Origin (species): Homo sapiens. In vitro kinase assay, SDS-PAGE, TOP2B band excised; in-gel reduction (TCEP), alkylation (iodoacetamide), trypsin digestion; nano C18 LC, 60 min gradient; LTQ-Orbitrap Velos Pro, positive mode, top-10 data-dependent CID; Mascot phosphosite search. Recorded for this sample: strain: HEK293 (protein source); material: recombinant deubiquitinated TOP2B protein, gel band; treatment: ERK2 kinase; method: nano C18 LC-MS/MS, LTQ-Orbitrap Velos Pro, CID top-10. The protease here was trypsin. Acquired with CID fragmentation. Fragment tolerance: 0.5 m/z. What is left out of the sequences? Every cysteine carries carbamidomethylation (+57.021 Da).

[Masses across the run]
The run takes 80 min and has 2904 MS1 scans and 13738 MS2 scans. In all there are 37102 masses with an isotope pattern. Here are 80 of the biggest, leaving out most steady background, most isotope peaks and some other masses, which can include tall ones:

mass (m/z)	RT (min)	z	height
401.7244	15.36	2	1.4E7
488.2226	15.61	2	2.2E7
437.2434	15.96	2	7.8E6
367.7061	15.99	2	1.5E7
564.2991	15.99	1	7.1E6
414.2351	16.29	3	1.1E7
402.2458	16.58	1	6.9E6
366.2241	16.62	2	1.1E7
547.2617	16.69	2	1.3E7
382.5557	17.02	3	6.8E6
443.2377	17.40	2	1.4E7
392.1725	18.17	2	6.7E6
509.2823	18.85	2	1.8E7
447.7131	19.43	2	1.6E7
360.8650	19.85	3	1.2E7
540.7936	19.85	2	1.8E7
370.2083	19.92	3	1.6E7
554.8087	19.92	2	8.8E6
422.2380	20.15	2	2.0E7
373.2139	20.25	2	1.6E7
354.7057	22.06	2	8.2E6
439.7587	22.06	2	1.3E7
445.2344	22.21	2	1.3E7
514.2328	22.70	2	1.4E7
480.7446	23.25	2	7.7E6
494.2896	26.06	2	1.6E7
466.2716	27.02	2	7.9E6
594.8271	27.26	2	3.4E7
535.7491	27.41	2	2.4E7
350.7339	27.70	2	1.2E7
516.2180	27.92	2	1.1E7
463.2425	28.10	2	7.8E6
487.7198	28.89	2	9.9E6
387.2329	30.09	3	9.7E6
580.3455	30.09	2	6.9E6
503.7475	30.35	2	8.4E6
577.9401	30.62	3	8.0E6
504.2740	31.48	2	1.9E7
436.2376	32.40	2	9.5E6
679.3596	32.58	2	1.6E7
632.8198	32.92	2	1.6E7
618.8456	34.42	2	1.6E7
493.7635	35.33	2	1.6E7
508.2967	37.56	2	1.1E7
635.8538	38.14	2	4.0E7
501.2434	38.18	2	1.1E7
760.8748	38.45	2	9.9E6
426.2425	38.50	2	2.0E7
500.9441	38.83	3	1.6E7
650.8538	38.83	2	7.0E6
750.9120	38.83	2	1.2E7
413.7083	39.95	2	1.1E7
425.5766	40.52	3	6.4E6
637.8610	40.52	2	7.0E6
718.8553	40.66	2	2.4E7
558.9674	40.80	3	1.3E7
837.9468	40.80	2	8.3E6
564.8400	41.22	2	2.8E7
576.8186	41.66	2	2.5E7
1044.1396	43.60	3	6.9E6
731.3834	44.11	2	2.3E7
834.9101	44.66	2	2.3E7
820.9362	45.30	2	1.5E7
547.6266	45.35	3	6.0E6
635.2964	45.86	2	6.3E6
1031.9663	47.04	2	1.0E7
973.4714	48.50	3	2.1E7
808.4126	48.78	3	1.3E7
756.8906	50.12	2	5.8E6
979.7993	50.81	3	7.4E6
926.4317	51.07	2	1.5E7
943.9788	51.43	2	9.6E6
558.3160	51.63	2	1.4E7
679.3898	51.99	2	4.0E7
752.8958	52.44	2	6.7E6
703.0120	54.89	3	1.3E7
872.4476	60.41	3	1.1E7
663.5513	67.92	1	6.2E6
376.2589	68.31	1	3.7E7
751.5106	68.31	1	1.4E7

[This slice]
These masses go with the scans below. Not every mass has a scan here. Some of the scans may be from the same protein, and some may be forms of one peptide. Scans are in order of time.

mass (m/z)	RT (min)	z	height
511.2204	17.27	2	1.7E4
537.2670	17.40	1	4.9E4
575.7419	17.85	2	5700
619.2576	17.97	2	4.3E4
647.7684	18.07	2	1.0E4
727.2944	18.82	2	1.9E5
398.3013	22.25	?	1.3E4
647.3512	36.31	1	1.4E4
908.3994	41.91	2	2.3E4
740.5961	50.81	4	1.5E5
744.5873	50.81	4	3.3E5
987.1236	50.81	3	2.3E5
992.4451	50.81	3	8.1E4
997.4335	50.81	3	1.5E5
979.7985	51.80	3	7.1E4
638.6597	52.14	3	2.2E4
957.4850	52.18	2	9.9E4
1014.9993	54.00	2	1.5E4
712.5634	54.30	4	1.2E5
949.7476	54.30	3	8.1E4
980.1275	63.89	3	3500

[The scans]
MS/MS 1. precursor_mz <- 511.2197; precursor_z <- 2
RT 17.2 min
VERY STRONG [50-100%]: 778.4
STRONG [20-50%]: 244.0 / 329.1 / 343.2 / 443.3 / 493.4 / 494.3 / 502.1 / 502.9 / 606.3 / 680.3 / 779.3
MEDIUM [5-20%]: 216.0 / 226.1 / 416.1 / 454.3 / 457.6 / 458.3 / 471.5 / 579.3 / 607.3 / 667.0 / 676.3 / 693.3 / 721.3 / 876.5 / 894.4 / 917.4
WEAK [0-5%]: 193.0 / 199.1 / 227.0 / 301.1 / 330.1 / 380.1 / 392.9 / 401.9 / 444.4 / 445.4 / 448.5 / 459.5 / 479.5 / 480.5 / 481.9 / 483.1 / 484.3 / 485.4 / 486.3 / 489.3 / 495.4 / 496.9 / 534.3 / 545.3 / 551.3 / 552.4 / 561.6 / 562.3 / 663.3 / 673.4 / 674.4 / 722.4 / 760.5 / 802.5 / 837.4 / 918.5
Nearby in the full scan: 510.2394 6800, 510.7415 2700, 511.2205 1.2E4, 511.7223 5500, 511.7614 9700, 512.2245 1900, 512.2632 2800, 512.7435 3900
Suggested sequence: NEGDYNPGR
Estimated confidence: 99%
What each peak is: 216.0 (a2), 226.1 (b2-18), 244.0 (b2), 301.1 (b3), 329.1 (y3), 416.1 (b4), 443.3 (y4), 444.4 (y4 isotope), 502.1 (prec-18^2+), 579.3 (b5), 606.3 (y5), 607.3 (y5 isotope), 676.3 (b6-17), 693.3 (b6), 721.3 (y6), 722.4 (y6 isotope), 778.4 (y7), 779.3 (y7 isotope)

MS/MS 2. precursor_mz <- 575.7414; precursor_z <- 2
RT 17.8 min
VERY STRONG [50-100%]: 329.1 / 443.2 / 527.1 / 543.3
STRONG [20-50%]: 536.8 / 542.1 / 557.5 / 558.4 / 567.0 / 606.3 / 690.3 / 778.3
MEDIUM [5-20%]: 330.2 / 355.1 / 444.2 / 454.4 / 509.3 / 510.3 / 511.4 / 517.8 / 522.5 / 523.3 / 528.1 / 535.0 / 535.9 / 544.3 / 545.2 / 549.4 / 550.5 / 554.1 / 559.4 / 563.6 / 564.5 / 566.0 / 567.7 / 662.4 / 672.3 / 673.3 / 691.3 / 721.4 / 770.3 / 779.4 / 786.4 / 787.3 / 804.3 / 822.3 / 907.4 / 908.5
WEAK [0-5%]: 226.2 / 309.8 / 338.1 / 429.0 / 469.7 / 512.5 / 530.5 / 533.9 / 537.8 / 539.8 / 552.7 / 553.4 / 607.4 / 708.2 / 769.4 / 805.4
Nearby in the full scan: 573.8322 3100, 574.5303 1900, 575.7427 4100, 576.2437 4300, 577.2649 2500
Against scan 1, the neutral mass is about 129.04 Da heavier. Recurring here: that scan's y3, y4, y5, y6 and y7. Moved by the same mass: that scan's b5 to 708.2 (b6 here), b6 to 822.3 (b7 here).
Suggested sequence: ENEGDYNPGR
Estimated confidence: 99%
What each peak is: 226.2 (b2-18), 329.1 (y3), 355.1 (b3-18), 443.2 (y4), 444.2 (y4 isotope), 527.1 (b5-18), 567.0 (prec-18^2+), 567.7 (prec-17^2+), 606.3 (y5), 607.4 (y5 isotope), 690.3 (b6-18), 691.3 (b6-18 isotope), 708.2 (b6), 721.4 (y6), 778.3 (y7), 779.4 (y7 isotope), 804.3 (b7-18), 822.3 (b7), 907.4 (y8), 908.5 (y8 isotope)

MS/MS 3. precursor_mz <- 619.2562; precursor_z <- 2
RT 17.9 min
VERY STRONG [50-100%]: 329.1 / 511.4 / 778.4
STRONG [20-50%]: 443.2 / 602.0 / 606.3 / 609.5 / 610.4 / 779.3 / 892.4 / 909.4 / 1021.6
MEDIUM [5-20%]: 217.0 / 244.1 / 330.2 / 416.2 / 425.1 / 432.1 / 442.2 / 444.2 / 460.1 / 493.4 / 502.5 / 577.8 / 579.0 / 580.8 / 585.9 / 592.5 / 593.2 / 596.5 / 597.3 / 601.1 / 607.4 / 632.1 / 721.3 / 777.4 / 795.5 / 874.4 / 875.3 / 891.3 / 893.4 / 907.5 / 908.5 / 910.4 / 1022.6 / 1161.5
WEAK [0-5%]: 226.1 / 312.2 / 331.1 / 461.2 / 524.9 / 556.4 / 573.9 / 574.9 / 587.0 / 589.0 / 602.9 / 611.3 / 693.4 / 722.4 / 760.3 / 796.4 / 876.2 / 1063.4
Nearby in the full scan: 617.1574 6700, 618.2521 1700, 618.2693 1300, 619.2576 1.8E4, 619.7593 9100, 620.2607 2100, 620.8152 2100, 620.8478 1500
Relative to scan 2, the neutral mass is about 87.03 Da heavier. Shared peaks include scan 2's y3, y4, y5, y6, y7 and y8. Shifted by that mass: that scan's b6 to 795.5 (b7 here), b7 to 909.4 (b8 here).
Suggested sequence: SENEGDYNPGR
Estimated confidence: 99%
What each peak is: 217.0 (b2), 312.2 (y3-17), 329.1 (y3), 425.1 (y4-18), 432.1 (a4), 442.2 (b4-18), 443.2 (y4), 444.2 (y4 isotope), 460.1 (b4), 461.2 (b4 isotope), 502.5 (y9-18^2+), 511.4 (y9^2+), 606.3 (y5), 607.4 (y5 isotope), 610.4 (prec-18^2+), 632.1 (b6), 721.3 (y6), 722.4 (y6 isotope), 760.3 (y7-18), 777.4 (b7-18), 778.4 (y7), 779.3 (y7 isotope), 795.5 (b7), 796.4 (b7 isotope), 891.3 (b8-18), 892.4 (b8-17), 893.4 (b8-17 isotope), 907.5 (y8), 908.5 (y8 isotope), 909.4 (b8), 910.4 (b8 isotope), 1021.6 (y9), 1022.6 (y9 isotope), 1063.4 (b10)

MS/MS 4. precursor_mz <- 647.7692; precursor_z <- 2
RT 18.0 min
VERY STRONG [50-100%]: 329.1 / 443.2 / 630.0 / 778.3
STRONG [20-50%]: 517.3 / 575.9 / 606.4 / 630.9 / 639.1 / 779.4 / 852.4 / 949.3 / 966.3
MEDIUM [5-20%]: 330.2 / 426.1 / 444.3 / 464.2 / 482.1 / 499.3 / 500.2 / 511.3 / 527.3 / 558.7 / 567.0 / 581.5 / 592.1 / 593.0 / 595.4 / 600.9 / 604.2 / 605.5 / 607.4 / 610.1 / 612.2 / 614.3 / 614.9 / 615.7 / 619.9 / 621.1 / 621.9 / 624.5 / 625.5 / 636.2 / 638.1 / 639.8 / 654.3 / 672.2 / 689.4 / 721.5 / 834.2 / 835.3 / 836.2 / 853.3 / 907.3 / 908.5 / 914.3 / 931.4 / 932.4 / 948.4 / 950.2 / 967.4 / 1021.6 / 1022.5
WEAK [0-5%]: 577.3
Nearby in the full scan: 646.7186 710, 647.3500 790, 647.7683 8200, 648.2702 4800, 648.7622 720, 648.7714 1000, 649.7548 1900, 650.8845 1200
Relative to scan 3, this peptide measures about 57.03 Da heavier. The peaks in common include scan 3's y3, y4, y5, y6, y7, y8, y9 and y9^2+. Shifted by that mass: scan 3's b4 to 517.3 (b5 here), b6 to 689.4 (b7 here), b7 to 852.4 (b8 here), b8 to 966.3 (b9 here).
Suggested sequence: GSENEGDYNPGR
Estimated confidence: 99%
What each peak is: 329.1 (y3), 443.2 (y4), 444.3 (y4 isotope), 499.3 (b5-18), 511.3 (y9^2+), 517.3 (b5), 575.9 (y10^2+), 606.4 (y5), 607.4 (y5 isotope), 639.1 (prec-18^2+), 672.2 (b7-17), 689.4 (b7), 721.5 (y6), 778.3 (y7), 779.4 (y7 isotope), 834.2 (b8-18), 835.3 (b8-17), 836.2 (b8-17 isotope), 852.4 (b8), 853.3 (b8 isotope), 907.3 (y8), 908.5 (y8 isotope), 948.4 (b9-18), 966.3 (b9), 967.4 (b9 isotope), 1021.6 (y9), 1022.5 (y9 isotope)

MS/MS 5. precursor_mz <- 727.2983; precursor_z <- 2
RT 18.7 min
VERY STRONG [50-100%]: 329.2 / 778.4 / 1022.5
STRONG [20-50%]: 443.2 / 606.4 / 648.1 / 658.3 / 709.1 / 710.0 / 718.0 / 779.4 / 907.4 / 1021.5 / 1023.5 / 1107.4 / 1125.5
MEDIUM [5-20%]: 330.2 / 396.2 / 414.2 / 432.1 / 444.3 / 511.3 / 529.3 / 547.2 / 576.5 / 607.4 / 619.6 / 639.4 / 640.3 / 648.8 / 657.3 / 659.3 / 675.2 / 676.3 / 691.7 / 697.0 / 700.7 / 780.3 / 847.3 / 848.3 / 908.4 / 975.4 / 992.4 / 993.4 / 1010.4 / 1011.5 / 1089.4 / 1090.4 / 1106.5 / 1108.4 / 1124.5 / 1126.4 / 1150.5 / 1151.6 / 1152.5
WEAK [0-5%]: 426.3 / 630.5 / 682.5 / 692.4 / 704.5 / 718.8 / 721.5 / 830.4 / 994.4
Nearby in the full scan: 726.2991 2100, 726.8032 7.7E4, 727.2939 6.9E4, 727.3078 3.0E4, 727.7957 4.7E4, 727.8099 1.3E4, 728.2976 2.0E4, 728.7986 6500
Compared with scan 4, this peptide measures about 159.06 Da heavier. The peaks in common include that scan's y3, y4, y5, y6, y7 and y8. Shifted by that mass: scan 4's b5 to 676.3 (b7 here), b7 to 848.3 (b9 here), b9 to 1125.5 (b11 here).
Suggested sequence: ASGSEN(+0.98)EGDYNPGR
Estimated confidence: 95%
What each peak is: 329.2 (y3), 414.2 (b5-18), 426.3 (y4-17), 432.1 (b5), 443.2 (y4), 444.3 (y4 isotope), 529.3 (b6-18), 547.2 (b6), 576.5 (y10^2+), 606.4 (y5), 607.4 (y5 isotope), 648.1 (y12^2+), 658.3 (b7-18), 676.3 (b7), 721.5 (y6), 778.4 (y7), 779.4 (y7 isotope), 830.4 (b9-18), 848.3 (b9), 907.4 (y8), 908.4 (y8 isotope), 993.4 (b10-18), 1022.5 (y9), 1023.5 (y9 isotope), 1107.4 (b11-18), 1125.5 (b11), 1126.4 (b11 isotope), 1151.6 (y10), 1152.5 (y10 isotope)

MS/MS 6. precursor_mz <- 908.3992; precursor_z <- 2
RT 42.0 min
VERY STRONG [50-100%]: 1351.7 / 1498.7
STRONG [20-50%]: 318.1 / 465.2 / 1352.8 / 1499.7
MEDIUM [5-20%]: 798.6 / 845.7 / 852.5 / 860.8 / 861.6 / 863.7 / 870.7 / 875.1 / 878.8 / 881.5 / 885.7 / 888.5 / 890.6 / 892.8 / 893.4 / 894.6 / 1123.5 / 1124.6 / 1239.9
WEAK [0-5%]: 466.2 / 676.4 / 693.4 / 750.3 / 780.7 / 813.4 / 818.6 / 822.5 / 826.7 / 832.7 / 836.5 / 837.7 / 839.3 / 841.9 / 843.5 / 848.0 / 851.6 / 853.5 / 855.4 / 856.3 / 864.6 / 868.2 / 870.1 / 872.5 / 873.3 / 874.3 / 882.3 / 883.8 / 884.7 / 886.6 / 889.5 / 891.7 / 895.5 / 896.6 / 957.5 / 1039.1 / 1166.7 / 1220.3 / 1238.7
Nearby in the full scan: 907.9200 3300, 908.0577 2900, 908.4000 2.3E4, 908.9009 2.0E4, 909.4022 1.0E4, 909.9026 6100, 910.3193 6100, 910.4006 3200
Suggested sequence: KTSFDQDSDVDIFPSD
Estimated confidence: 99%
What each peak is: 318.1 (y3), 465.2 (y4), 466.2 (y4 isotope), 693.4 (y6), 822.5 (b7), 881.5 (a8), 1123.5 (b10), 1124.6 (b10 isotope), 1238.7 (b11), 1351.7 (b12), 1498.7 (b13)

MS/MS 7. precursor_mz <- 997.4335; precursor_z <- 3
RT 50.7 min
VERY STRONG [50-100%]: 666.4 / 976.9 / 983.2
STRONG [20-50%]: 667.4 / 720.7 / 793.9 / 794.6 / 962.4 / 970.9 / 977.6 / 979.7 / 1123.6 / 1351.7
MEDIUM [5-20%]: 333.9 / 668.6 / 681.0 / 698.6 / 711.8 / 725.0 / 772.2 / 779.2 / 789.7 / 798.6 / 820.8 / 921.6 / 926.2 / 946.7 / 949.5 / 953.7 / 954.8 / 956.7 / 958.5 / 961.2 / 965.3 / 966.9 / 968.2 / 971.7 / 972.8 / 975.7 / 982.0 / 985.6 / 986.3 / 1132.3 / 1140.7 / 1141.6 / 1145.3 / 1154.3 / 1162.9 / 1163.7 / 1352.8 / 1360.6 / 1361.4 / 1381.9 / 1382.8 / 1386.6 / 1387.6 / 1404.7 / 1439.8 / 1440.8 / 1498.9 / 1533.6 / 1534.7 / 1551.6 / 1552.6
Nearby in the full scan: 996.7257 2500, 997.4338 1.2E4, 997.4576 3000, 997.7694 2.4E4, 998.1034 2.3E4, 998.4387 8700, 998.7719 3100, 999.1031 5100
Suggested sequence: KTSFDQDSDVDIFPSDFPTEPPSLPR with an iron(III) ion in place of three protons (+52.911 Da); the site is not settled
Estimated confidence: 40%
What each peak is: 333.9 (y6^2+), 666.4 (y6), 667.4 (y6 isotope), 720.7 (y13^2+), 793.9 (y14^2+), 1123.6 (b10), 1140.7 (y10), 1141.6 (y10 isotope), 1162.9 (b20^2+), 1386.6 (b12-18), 1387.6 (b12-18 isotope), 1404.7 (b12), 1439.8 (y13), 1440.8 (y13 isotope), 1533.6 (b13-18), 1551.6 (b13), 1552.6 (b13 isotope)

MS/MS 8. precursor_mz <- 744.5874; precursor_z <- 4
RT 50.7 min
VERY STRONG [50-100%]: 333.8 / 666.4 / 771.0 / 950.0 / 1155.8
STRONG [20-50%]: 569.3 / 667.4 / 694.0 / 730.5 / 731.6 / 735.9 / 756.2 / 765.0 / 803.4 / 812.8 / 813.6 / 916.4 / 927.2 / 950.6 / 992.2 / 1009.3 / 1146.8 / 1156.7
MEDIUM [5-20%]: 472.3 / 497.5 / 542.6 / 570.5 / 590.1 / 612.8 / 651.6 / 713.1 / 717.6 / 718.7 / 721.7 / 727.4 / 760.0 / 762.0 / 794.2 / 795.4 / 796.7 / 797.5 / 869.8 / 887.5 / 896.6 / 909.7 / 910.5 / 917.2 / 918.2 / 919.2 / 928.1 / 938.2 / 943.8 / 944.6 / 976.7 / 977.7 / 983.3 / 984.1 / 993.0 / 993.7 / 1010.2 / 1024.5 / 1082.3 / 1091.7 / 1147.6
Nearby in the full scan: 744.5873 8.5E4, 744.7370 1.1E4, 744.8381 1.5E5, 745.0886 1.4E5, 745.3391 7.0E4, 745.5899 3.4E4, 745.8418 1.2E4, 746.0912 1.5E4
Suggested sequence: KTSFDQDSDVDIFPSDFPTEPPSLPR plus a calcium ion in place of two protons (+37.947 Da), site not determined
Estimated confidence: 40%
What each peak is: 333.8 (y6^2+), 472.3 (y4), 497.5 (y9^2+), 569.3 (y5), 570.5 (y5 isotope), 666.4 (y6), 667.4 (y6 isotope), 795.4 (y7), 812.8 (y14^2+), 869.8 (y15^2+), 896.6 (y8), 927.2 (y16^2+), 976.7 (y17^2+), 992.2 (b17^2+), 993.7 (y9), 1024.5 (b9), 1155.8 (b20^2+)

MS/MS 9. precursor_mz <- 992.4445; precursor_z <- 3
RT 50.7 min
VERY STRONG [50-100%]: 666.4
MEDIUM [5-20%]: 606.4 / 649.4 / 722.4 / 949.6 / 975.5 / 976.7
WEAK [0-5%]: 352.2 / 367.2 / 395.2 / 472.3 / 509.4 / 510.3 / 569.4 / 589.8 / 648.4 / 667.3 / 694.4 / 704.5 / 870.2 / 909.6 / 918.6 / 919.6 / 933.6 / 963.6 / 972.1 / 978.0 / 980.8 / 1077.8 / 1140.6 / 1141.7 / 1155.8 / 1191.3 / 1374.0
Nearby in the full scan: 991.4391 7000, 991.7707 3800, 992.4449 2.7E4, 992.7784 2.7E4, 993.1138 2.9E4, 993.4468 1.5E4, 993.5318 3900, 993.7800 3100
Suggested sequence: KTSFDQDSDVDIFPSDFPTEPPSLPR, carrying a calcium ion in place of two protons (+37.947 Da) at an undetermined site
Estimated confidence: 40%
What each peak is: 648.4 (y6-18), 649.4 (y6-17), 666.4 (y6), 667.3 (y6 isotope), 975.5 (y9-18)

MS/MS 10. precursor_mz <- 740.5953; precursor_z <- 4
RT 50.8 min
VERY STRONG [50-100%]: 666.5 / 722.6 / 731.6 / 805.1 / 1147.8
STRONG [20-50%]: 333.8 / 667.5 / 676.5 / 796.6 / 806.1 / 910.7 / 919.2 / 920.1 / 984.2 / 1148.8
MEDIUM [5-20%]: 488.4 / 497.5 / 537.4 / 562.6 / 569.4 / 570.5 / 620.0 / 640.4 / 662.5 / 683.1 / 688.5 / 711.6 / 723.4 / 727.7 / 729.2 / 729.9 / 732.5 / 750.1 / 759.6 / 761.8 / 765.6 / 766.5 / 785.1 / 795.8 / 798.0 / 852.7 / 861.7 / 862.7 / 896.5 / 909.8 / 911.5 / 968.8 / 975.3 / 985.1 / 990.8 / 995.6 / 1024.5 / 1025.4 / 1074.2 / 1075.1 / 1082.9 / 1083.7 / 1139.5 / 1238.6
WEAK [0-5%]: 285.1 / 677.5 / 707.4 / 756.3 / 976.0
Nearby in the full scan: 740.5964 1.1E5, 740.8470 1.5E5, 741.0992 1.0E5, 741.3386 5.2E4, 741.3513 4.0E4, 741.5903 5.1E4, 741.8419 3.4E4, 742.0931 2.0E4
Suggested sequence: KTSFDQDSDVDIFPSDFPTEPPSLPR with a sodium ion in place of a proton (+21.982 Da); the site is not settled
Estimated confidence: 90%
What each peak is: 333.8 (y6^2+), 497.5 (y9^2+), 562.6 (b10^2+), 569.4 (y5), 570.5 (y5 isotope), 620.0 (b11^2+), 666.5 (y6), 667.5 (y6 isotope), 676.5 (b12^2+), 683.1 (y12^2+), 707.4 (b6), 731.6 (y13^2+), 750.1 (b13^2+), 805.1 (y14^2+), 852.7 (y15-18^2+), 861.7 (y15^2+), 896.5 (y8), 910.7 (b16^2+), 919.2 (y16^2+), 968.8 (y17^2+), 984.2 (b17^2+), 1024.5 (b9), 1025.4 (b9 isotope), 1074.2 (b19-18^2+), 1147.8 (b20^2+), 1238.6 (b11)

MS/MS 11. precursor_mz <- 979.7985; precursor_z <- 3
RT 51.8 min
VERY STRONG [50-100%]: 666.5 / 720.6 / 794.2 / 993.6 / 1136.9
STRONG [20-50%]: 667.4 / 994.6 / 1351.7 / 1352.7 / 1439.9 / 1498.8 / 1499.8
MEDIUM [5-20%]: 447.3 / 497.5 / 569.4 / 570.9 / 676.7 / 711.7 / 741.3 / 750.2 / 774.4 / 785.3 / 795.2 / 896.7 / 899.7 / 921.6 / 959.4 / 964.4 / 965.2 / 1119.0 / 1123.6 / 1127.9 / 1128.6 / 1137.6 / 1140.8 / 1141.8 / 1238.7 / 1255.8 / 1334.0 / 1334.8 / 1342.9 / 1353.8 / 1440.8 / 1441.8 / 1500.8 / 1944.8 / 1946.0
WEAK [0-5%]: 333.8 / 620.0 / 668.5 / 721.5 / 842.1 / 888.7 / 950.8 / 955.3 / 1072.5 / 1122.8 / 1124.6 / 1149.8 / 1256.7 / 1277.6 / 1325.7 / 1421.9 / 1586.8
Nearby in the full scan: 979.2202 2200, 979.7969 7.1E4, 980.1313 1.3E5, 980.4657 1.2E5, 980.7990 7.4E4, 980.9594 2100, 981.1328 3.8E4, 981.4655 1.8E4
Against scan 10, this peptide measures about 21.98 Da lighter. Recurring here: scan 10's b11^2+, b13^2+, y5, y6, y6^2+, y8 and y9^2+. Shifted by that mass, divided by the ion's charge: scan 10's b20^2+ to 1136.9, y13^2+ to 720.6, y14^2+ to 794.2.
Suggested sequence: KTSFDQDSDVDIFPSDFPTEPPSLPR
Estimated confidence: 99%
What each peak is: 333.8 (y6^2+), 447.3 (b4-17), 497.5 (y9^2+), 569.4 (y5), 570.9 (y10^2+), 620.0 (b11^2+), 666.5 (y6), 667.4 (y6 isotope), 711.7 (y13-18^2+), 720.6 (y13^2+), 750.2 (b13^2+), 794.2 (y14^2+), 896.7 (y8), 964.4 (b17-18^2+ or b17-17^2+), 993.6 (y9), 994.6 (y9 isotope), 1123.6 (b10), 1124.6 (b10 isotope), 1127.9 (b20-18^2+ or b20-17^2+), 1136.9 (b20^2+), 1140.8 (y10), 1141.8 (y10 isotope), 1238.7 (b11 or y11-17), 1255.8 (y11), 1256.7 (y11 isotope), 1325.7 (y12-17), 1334.0 (b24^2+), 1334.8 (b12-17), 1342.9 (y12), 1351.7 (b12), 1352.7 (b12 isotope), 1439.9 (y13), 1440.8 (y13 isotope), 1498.8 (b13), 1499.8 (b13 isotope), 1586.8 (y14), 1944.8 (b17), 1946.0 (b17 isotope)

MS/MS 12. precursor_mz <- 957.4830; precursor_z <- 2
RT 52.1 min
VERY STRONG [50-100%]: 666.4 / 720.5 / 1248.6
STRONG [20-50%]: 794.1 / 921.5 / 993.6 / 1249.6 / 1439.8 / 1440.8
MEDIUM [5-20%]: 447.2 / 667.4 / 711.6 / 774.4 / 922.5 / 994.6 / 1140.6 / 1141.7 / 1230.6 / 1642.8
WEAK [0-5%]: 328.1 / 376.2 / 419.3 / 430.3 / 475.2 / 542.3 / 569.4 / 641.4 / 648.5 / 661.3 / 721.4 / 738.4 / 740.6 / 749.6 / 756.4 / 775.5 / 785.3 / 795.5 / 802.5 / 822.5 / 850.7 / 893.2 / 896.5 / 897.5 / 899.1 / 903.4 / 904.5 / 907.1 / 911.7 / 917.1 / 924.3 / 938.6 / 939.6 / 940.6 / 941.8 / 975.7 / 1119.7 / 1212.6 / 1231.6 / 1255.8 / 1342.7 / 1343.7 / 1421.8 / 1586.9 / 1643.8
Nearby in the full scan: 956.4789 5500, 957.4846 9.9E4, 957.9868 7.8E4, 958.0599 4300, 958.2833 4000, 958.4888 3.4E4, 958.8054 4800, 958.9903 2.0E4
Compared with scan 11, the neutral mass is about 1023.42 Da lighter. The peaks in common include scan 11's y8, y9, y10, y11, y12, y13, y13^2+ and y14^2+. Shifted by that mass: that scan's b12 to 328.1 (b3 here), b13 to 475.2 (b4 here), b17 to 921.5 (b8 here).
Suggested sequence: VDIFPSDFPTEPPSLPR
Estimated confidence: 99%
What each peak is: 328.1 (b3), 447.2 (a4), 475.2 (b4), 569.4 (y5), 666.4 (y6), 667.4 (y6 isotope), 711.6 (y13-18^2+), 720.5 (y13^2+), 756.4 (b7-18), 774.4 (b7), 775.5 (b7 isotope), 794.1 (y14^2+), 795.5 (y7), 850.7 (y15^2+), 896.5 (y8), 897.5 (y8 isotope), 903.4 (b8-18), 921.5 (b8), 922.5 (b8 isotope), 993.6 (y9), 994.6 (y9 isotope), 1140.6 (y10), 1141.7 (y10 isotope), 1230.6 (b11-18), 1231.6 (b11-18 isotope), 1248.6 (b11), 1249.6 (b11 isotope), 1255.8 (y11), 1342.7 (y12), 1343.7 (y12 isotope), 1439.8 (y13), 1440.8 (y13 isotope), 1642.8 (b15), 1643.8 (b15 isotope)

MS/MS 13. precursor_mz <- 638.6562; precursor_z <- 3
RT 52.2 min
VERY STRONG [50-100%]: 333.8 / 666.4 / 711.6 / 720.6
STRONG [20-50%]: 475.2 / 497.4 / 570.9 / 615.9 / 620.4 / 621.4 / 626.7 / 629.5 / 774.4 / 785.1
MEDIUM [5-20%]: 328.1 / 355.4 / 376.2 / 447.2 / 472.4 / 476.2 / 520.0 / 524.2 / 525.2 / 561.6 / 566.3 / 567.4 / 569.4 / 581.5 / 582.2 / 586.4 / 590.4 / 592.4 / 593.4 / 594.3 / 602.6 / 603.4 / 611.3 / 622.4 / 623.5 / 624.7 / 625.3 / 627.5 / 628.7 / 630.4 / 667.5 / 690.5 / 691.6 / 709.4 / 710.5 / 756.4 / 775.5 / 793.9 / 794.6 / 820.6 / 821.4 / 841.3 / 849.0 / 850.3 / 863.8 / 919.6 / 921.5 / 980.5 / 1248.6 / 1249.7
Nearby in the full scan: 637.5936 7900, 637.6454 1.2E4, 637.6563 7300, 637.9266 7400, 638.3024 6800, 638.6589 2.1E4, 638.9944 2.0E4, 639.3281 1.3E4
Same neutral mass as scan 12, at another charge and at about the same time. Recurring here: that scan's b4, b7, b8, b11, y5, y6, y13^2+ and y14^2+.
Suggested sequence: VDIFPSDFPTEPPSLPR
Estimated confidence: 99%
What each peak is: 328.1 (b3), 333.8 (y6^2+), 472.4 (y4), 475.2 (b4), 476.2 (b4 isotope), 497.4 (y9^2+), 569.4 (y5), 570.9 (y10^2+), 615.9 (b11-18^2+), 628.7 (y11^2+), 666.4 (y6), 667.5 (y6 isotope), 711.6 (y13-18^2+), 720.6 (y13^2+), 774.4 (b7), 775.5 (b7 isotope), 785.1 (y14-18^2+), 793.9 (y14^2+), 921.5 (b8), 1248.6 (b11), 1249.7 (b11 isotope)

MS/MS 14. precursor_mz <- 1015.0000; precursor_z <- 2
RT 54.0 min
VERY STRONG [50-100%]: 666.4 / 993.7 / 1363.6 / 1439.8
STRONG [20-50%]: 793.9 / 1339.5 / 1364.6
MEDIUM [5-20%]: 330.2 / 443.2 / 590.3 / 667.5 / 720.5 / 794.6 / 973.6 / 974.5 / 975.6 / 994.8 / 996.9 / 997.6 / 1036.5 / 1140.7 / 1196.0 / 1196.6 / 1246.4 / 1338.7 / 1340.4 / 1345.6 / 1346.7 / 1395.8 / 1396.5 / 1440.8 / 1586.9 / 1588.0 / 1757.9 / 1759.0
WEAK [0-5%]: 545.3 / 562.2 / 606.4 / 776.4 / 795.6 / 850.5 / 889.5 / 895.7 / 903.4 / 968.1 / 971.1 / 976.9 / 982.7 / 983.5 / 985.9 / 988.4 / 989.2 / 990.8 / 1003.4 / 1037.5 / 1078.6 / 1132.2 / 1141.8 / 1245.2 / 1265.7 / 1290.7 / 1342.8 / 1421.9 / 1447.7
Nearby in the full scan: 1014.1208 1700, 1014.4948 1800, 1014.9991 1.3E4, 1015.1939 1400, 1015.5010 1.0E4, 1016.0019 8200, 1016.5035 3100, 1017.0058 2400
Against scan 12, the neutral mass is about 115.03 Da heavier. The peaks in common include scan 12's y6, y9, y10, y12, y13, y13^2+, y14^2+ and y15^2+. Moved by the same mass: scan 12's b3 to 443.2 (b4 here), b4 to 590.3 (b5 here), b7 to 889.5 (b8 here), b8 to 1036.5 (b9 here), b11 to 1363.6 (b12 here).
Suggested sequence: DVDIFPSDFPTEPPSLPR
Estimated confidence: 99%
What each peak is: 330.2 (b3), 443.2 (b4), 590.3 (b5), 666.4 (y6), 667.5 (y6 isotope), 720.5 (y13^2+), 793.9 (y14^2+), 850.5 (y15^2+), 889.5 (b8), 975.6 (y9-18), 993.7 (y9), 994.8 (y9 isotope), 1036.5 (b9), 1037.5 (b9 isotope), 1140.7 (y10), 1141.8 (y10 isotope), 1342.8 (y12), 1345.6 (b12-18), 1346.7 (b12-18 isotope), 1363.6 (b12), 1364.6 (b12 isotope), 1421.9 (y13-18), 1439.8 (y13), 1440.8 (y13 isotope), 1586.9 (y14), 1588.0 (y14 isotope), 1757.9 (b16), 1759.0 (b16 isotope)

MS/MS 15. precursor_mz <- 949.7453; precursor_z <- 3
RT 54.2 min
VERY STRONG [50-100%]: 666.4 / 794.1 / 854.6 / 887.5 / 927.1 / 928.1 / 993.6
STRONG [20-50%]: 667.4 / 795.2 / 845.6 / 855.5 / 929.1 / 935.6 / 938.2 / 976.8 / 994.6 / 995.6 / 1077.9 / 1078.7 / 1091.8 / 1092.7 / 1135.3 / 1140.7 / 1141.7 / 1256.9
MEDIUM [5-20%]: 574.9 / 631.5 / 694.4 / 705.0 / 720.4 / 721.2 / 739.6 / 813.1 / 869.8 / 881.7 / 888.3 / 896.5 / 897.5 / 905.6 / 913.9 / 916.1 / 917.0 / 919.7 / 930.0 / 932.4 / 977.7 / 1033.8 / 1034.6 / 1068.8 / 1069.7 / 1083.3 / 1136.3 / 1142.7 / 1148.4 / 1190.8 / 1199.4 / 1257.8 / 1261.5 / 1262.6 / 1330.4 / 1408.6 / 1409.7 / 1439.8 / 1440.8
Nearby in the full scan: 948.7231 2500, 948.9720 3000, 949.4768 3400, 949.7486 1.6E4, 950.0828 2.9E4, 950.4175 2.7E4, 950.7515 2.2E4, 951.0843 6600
Against scan 11, this peptide measures about 90.16 Da lighter. Recurring here: that scan's y6, y8, y9, y10, y13, y13^2+ and y14^2+. Moved by the same mass, divided by the ion's charge: scan 11's b12 to 1261.5 (b11 here), b13 to 1408.6 (b12 here), b13^2+ to 705.0 (b12^2+ here), b20^2+ to 1091.8 (b19^2+ here).
Suggested sequence: TSFDQDSDVDIFPSDFPTEPPSLPR plus a calcium ion in place of two protons (+37.947 Da), site not determined
Estimated confidence: 90%
What each peak is: 666.4 (y6), 667.4 (y6 isotope), 694.4 (b6), 705.0 (b12^2+), 720.4 (y13^2+), 794.1 (y14^2+), 854.6 (b15^2+), 896.5 (y8), 897.5 (y8 isotope), 927.1 (y16^2+), 928.1 (b16^2+), 976.8 (y17^2+ or b17^2+), 993.6 (y9), 994.6 (y9 isotope), 1077.9 (y19^2+), 1091.8 (b19^2+), 1135.3 (y20^2+), 1140.7 (y10), 1141.7 (y10 isotope), 1148.4 (b10), 1199.4 (y21^2+), 1256.9 (y22^2+), 1261.5 (b11), 1262.6 (b11 isotope), 1330.4 (y23^2+), 1408.6 (b12), 1409.7 (b12 isotope), 1439.8 (y13), 1440.8 (y13 isotope)

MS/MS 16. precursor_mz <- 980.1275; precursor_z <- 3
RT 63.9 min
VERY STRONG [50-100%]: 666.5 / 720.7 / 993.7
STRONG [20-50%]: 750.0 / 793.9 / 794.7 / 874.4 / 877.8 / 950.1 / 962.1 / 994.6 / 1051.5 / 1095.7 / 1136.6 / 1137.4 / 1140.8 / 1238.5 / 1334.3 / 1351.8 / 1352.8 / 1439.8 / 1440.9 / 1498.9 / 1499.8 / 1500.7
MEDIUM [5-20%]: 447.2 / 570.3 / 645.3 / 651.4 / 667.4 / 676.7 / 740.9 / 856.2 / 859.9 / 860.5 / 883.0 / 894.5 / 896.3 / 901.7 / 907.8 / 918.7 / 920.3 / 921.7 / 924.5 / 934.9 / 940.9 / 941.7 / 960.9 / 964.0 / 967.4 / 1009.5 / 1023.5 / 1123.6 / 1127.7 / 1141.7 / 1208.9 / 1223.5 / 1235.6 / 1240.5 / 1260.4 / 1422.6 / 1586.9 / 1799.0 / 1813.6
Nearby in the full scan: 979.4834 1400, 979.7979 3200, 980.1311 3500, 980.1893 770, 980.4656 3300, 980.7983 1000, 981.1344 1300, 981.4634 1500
Suggested sequence: KTSFDQDSDVDIFPSDFPTEPPSLPR as its M+1 isotope
Estimated confidence: 60%
Not ruled out: KTSFDQ(+0.98)DSDVDIFPSDFPTEPPSLPR - 20%
What each peak is under the best match: 666.5 (y6), 667.4 (y6 isotope), 676.7 (b12^2+), 720.7 (y13^2+), 740.9 (b13-18^2+), 750.0 (b13^2+), 793.9 (y14^2+), 993.7 (y9), 994.6 (y9 isotope), 1095.7 (a10), 1123.6 (b10), 1127.7 (b20-18^2+), 1136.6 (b20^2+), 1140.8 (y10), 1141.7 (y10 isotope), 1351.8 (b12), 1352.8 (b12 isotope), 1439.8 (y13), 1440.9 (y13 isotope), 1498.9 (b13), 1499.8 (b13 isotope), 1586.9 (y14)

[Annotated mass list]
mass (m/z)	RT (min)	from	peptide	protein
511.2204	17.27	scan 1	NEGDYNPGR	TOP2B
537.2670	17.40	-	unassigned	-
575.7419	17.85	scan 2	ENEGDYNPGR	TOP2B
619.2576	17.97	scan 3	SENEGDYNPGR	TOP2B
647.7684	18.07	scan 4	GSENEGDYNPGR	TOP2B
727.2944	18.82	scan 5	ASGSEN(+0.98)EGDYNPGR	TOP2B
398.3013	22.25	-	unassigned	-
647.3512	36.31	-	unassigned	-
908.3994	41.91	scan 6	KTSFDQDSDVDIFPSD	TOP2B
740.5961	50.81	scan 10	KTSFDQDSDVDIFPSDFPTEPPSLPR and a sodium ion in place of a proton (+21.982 Da), position not fixed by the fragments	TOP2B
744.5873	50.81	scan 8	KTSFDQDSDVDIFPSDFPTEPPSLPR with a calcium ion in place of two protons (+37.947 Da) (unlocalised) (only a guess)	TOP2B, if the peptide is right
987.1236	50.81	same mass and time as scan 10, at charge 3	KTSFDQDSDVDIFPSDFPTEPPSLPR and a sodium ion in place of a proton (+21.982 Da), position not fixed by the fragments	TOP2B
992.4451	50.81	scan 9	KTSFDQDSDVDIFPSDFPTEPPSLPR + a calcium ion in place of two protons (+37.947 Da) (site open) (only a guess)	TOP2B, if the peptide is right
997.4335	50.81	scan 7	KTSFDQDSDVDIFPSDFPTEPPSLPR with an iron(III) ion in place of three protons (+52.911 Da); the site is not settled (only a guess)	TOP2B, if the peptide is right
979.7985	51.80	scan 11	KTSFDQDSDVDIFPSDFPTEPPSLPR	TOP2B
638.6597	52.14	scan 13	VDIFPSDFPTEPPSLPR	TOP2B
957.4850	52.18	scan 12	VDIFPSDFPTEPPSLPR	TOP2B
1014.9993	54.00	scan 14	DVDIFPSDFPTEPPSLPR	TOP2B
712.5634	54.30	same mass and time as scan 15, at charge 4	TSFDQDSDVDIFPSDFPTEPPSLPR and a calcium ion in place of two protons (+37.947 Da), position not fixed by the fragments	TOP2B
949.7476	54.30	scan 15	TSFDQDSDVDIFPSDFPTEPPSLPR with a calcium ion in place of two protons (+37.947 Da) (unlocalised)	TOP2B
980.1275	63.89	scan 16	KTSFDQDSDVDIFPSDFPTEPPSLPR as its M+1 isotope (uncertain)	TOP2B, if the peptide is right

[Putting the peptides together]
- Scans 1, 2, 3, 4, 5, 6, 10, 11, 12, 13, 14 and 15: 10 peptides of DNA topoisomerase 2-beta (TOP2B, Q02880). These scans cover residues 1549-1562 and 1574-1599 of its 1626 residues. Scans 7, 8, 9 and 16 may belong here too.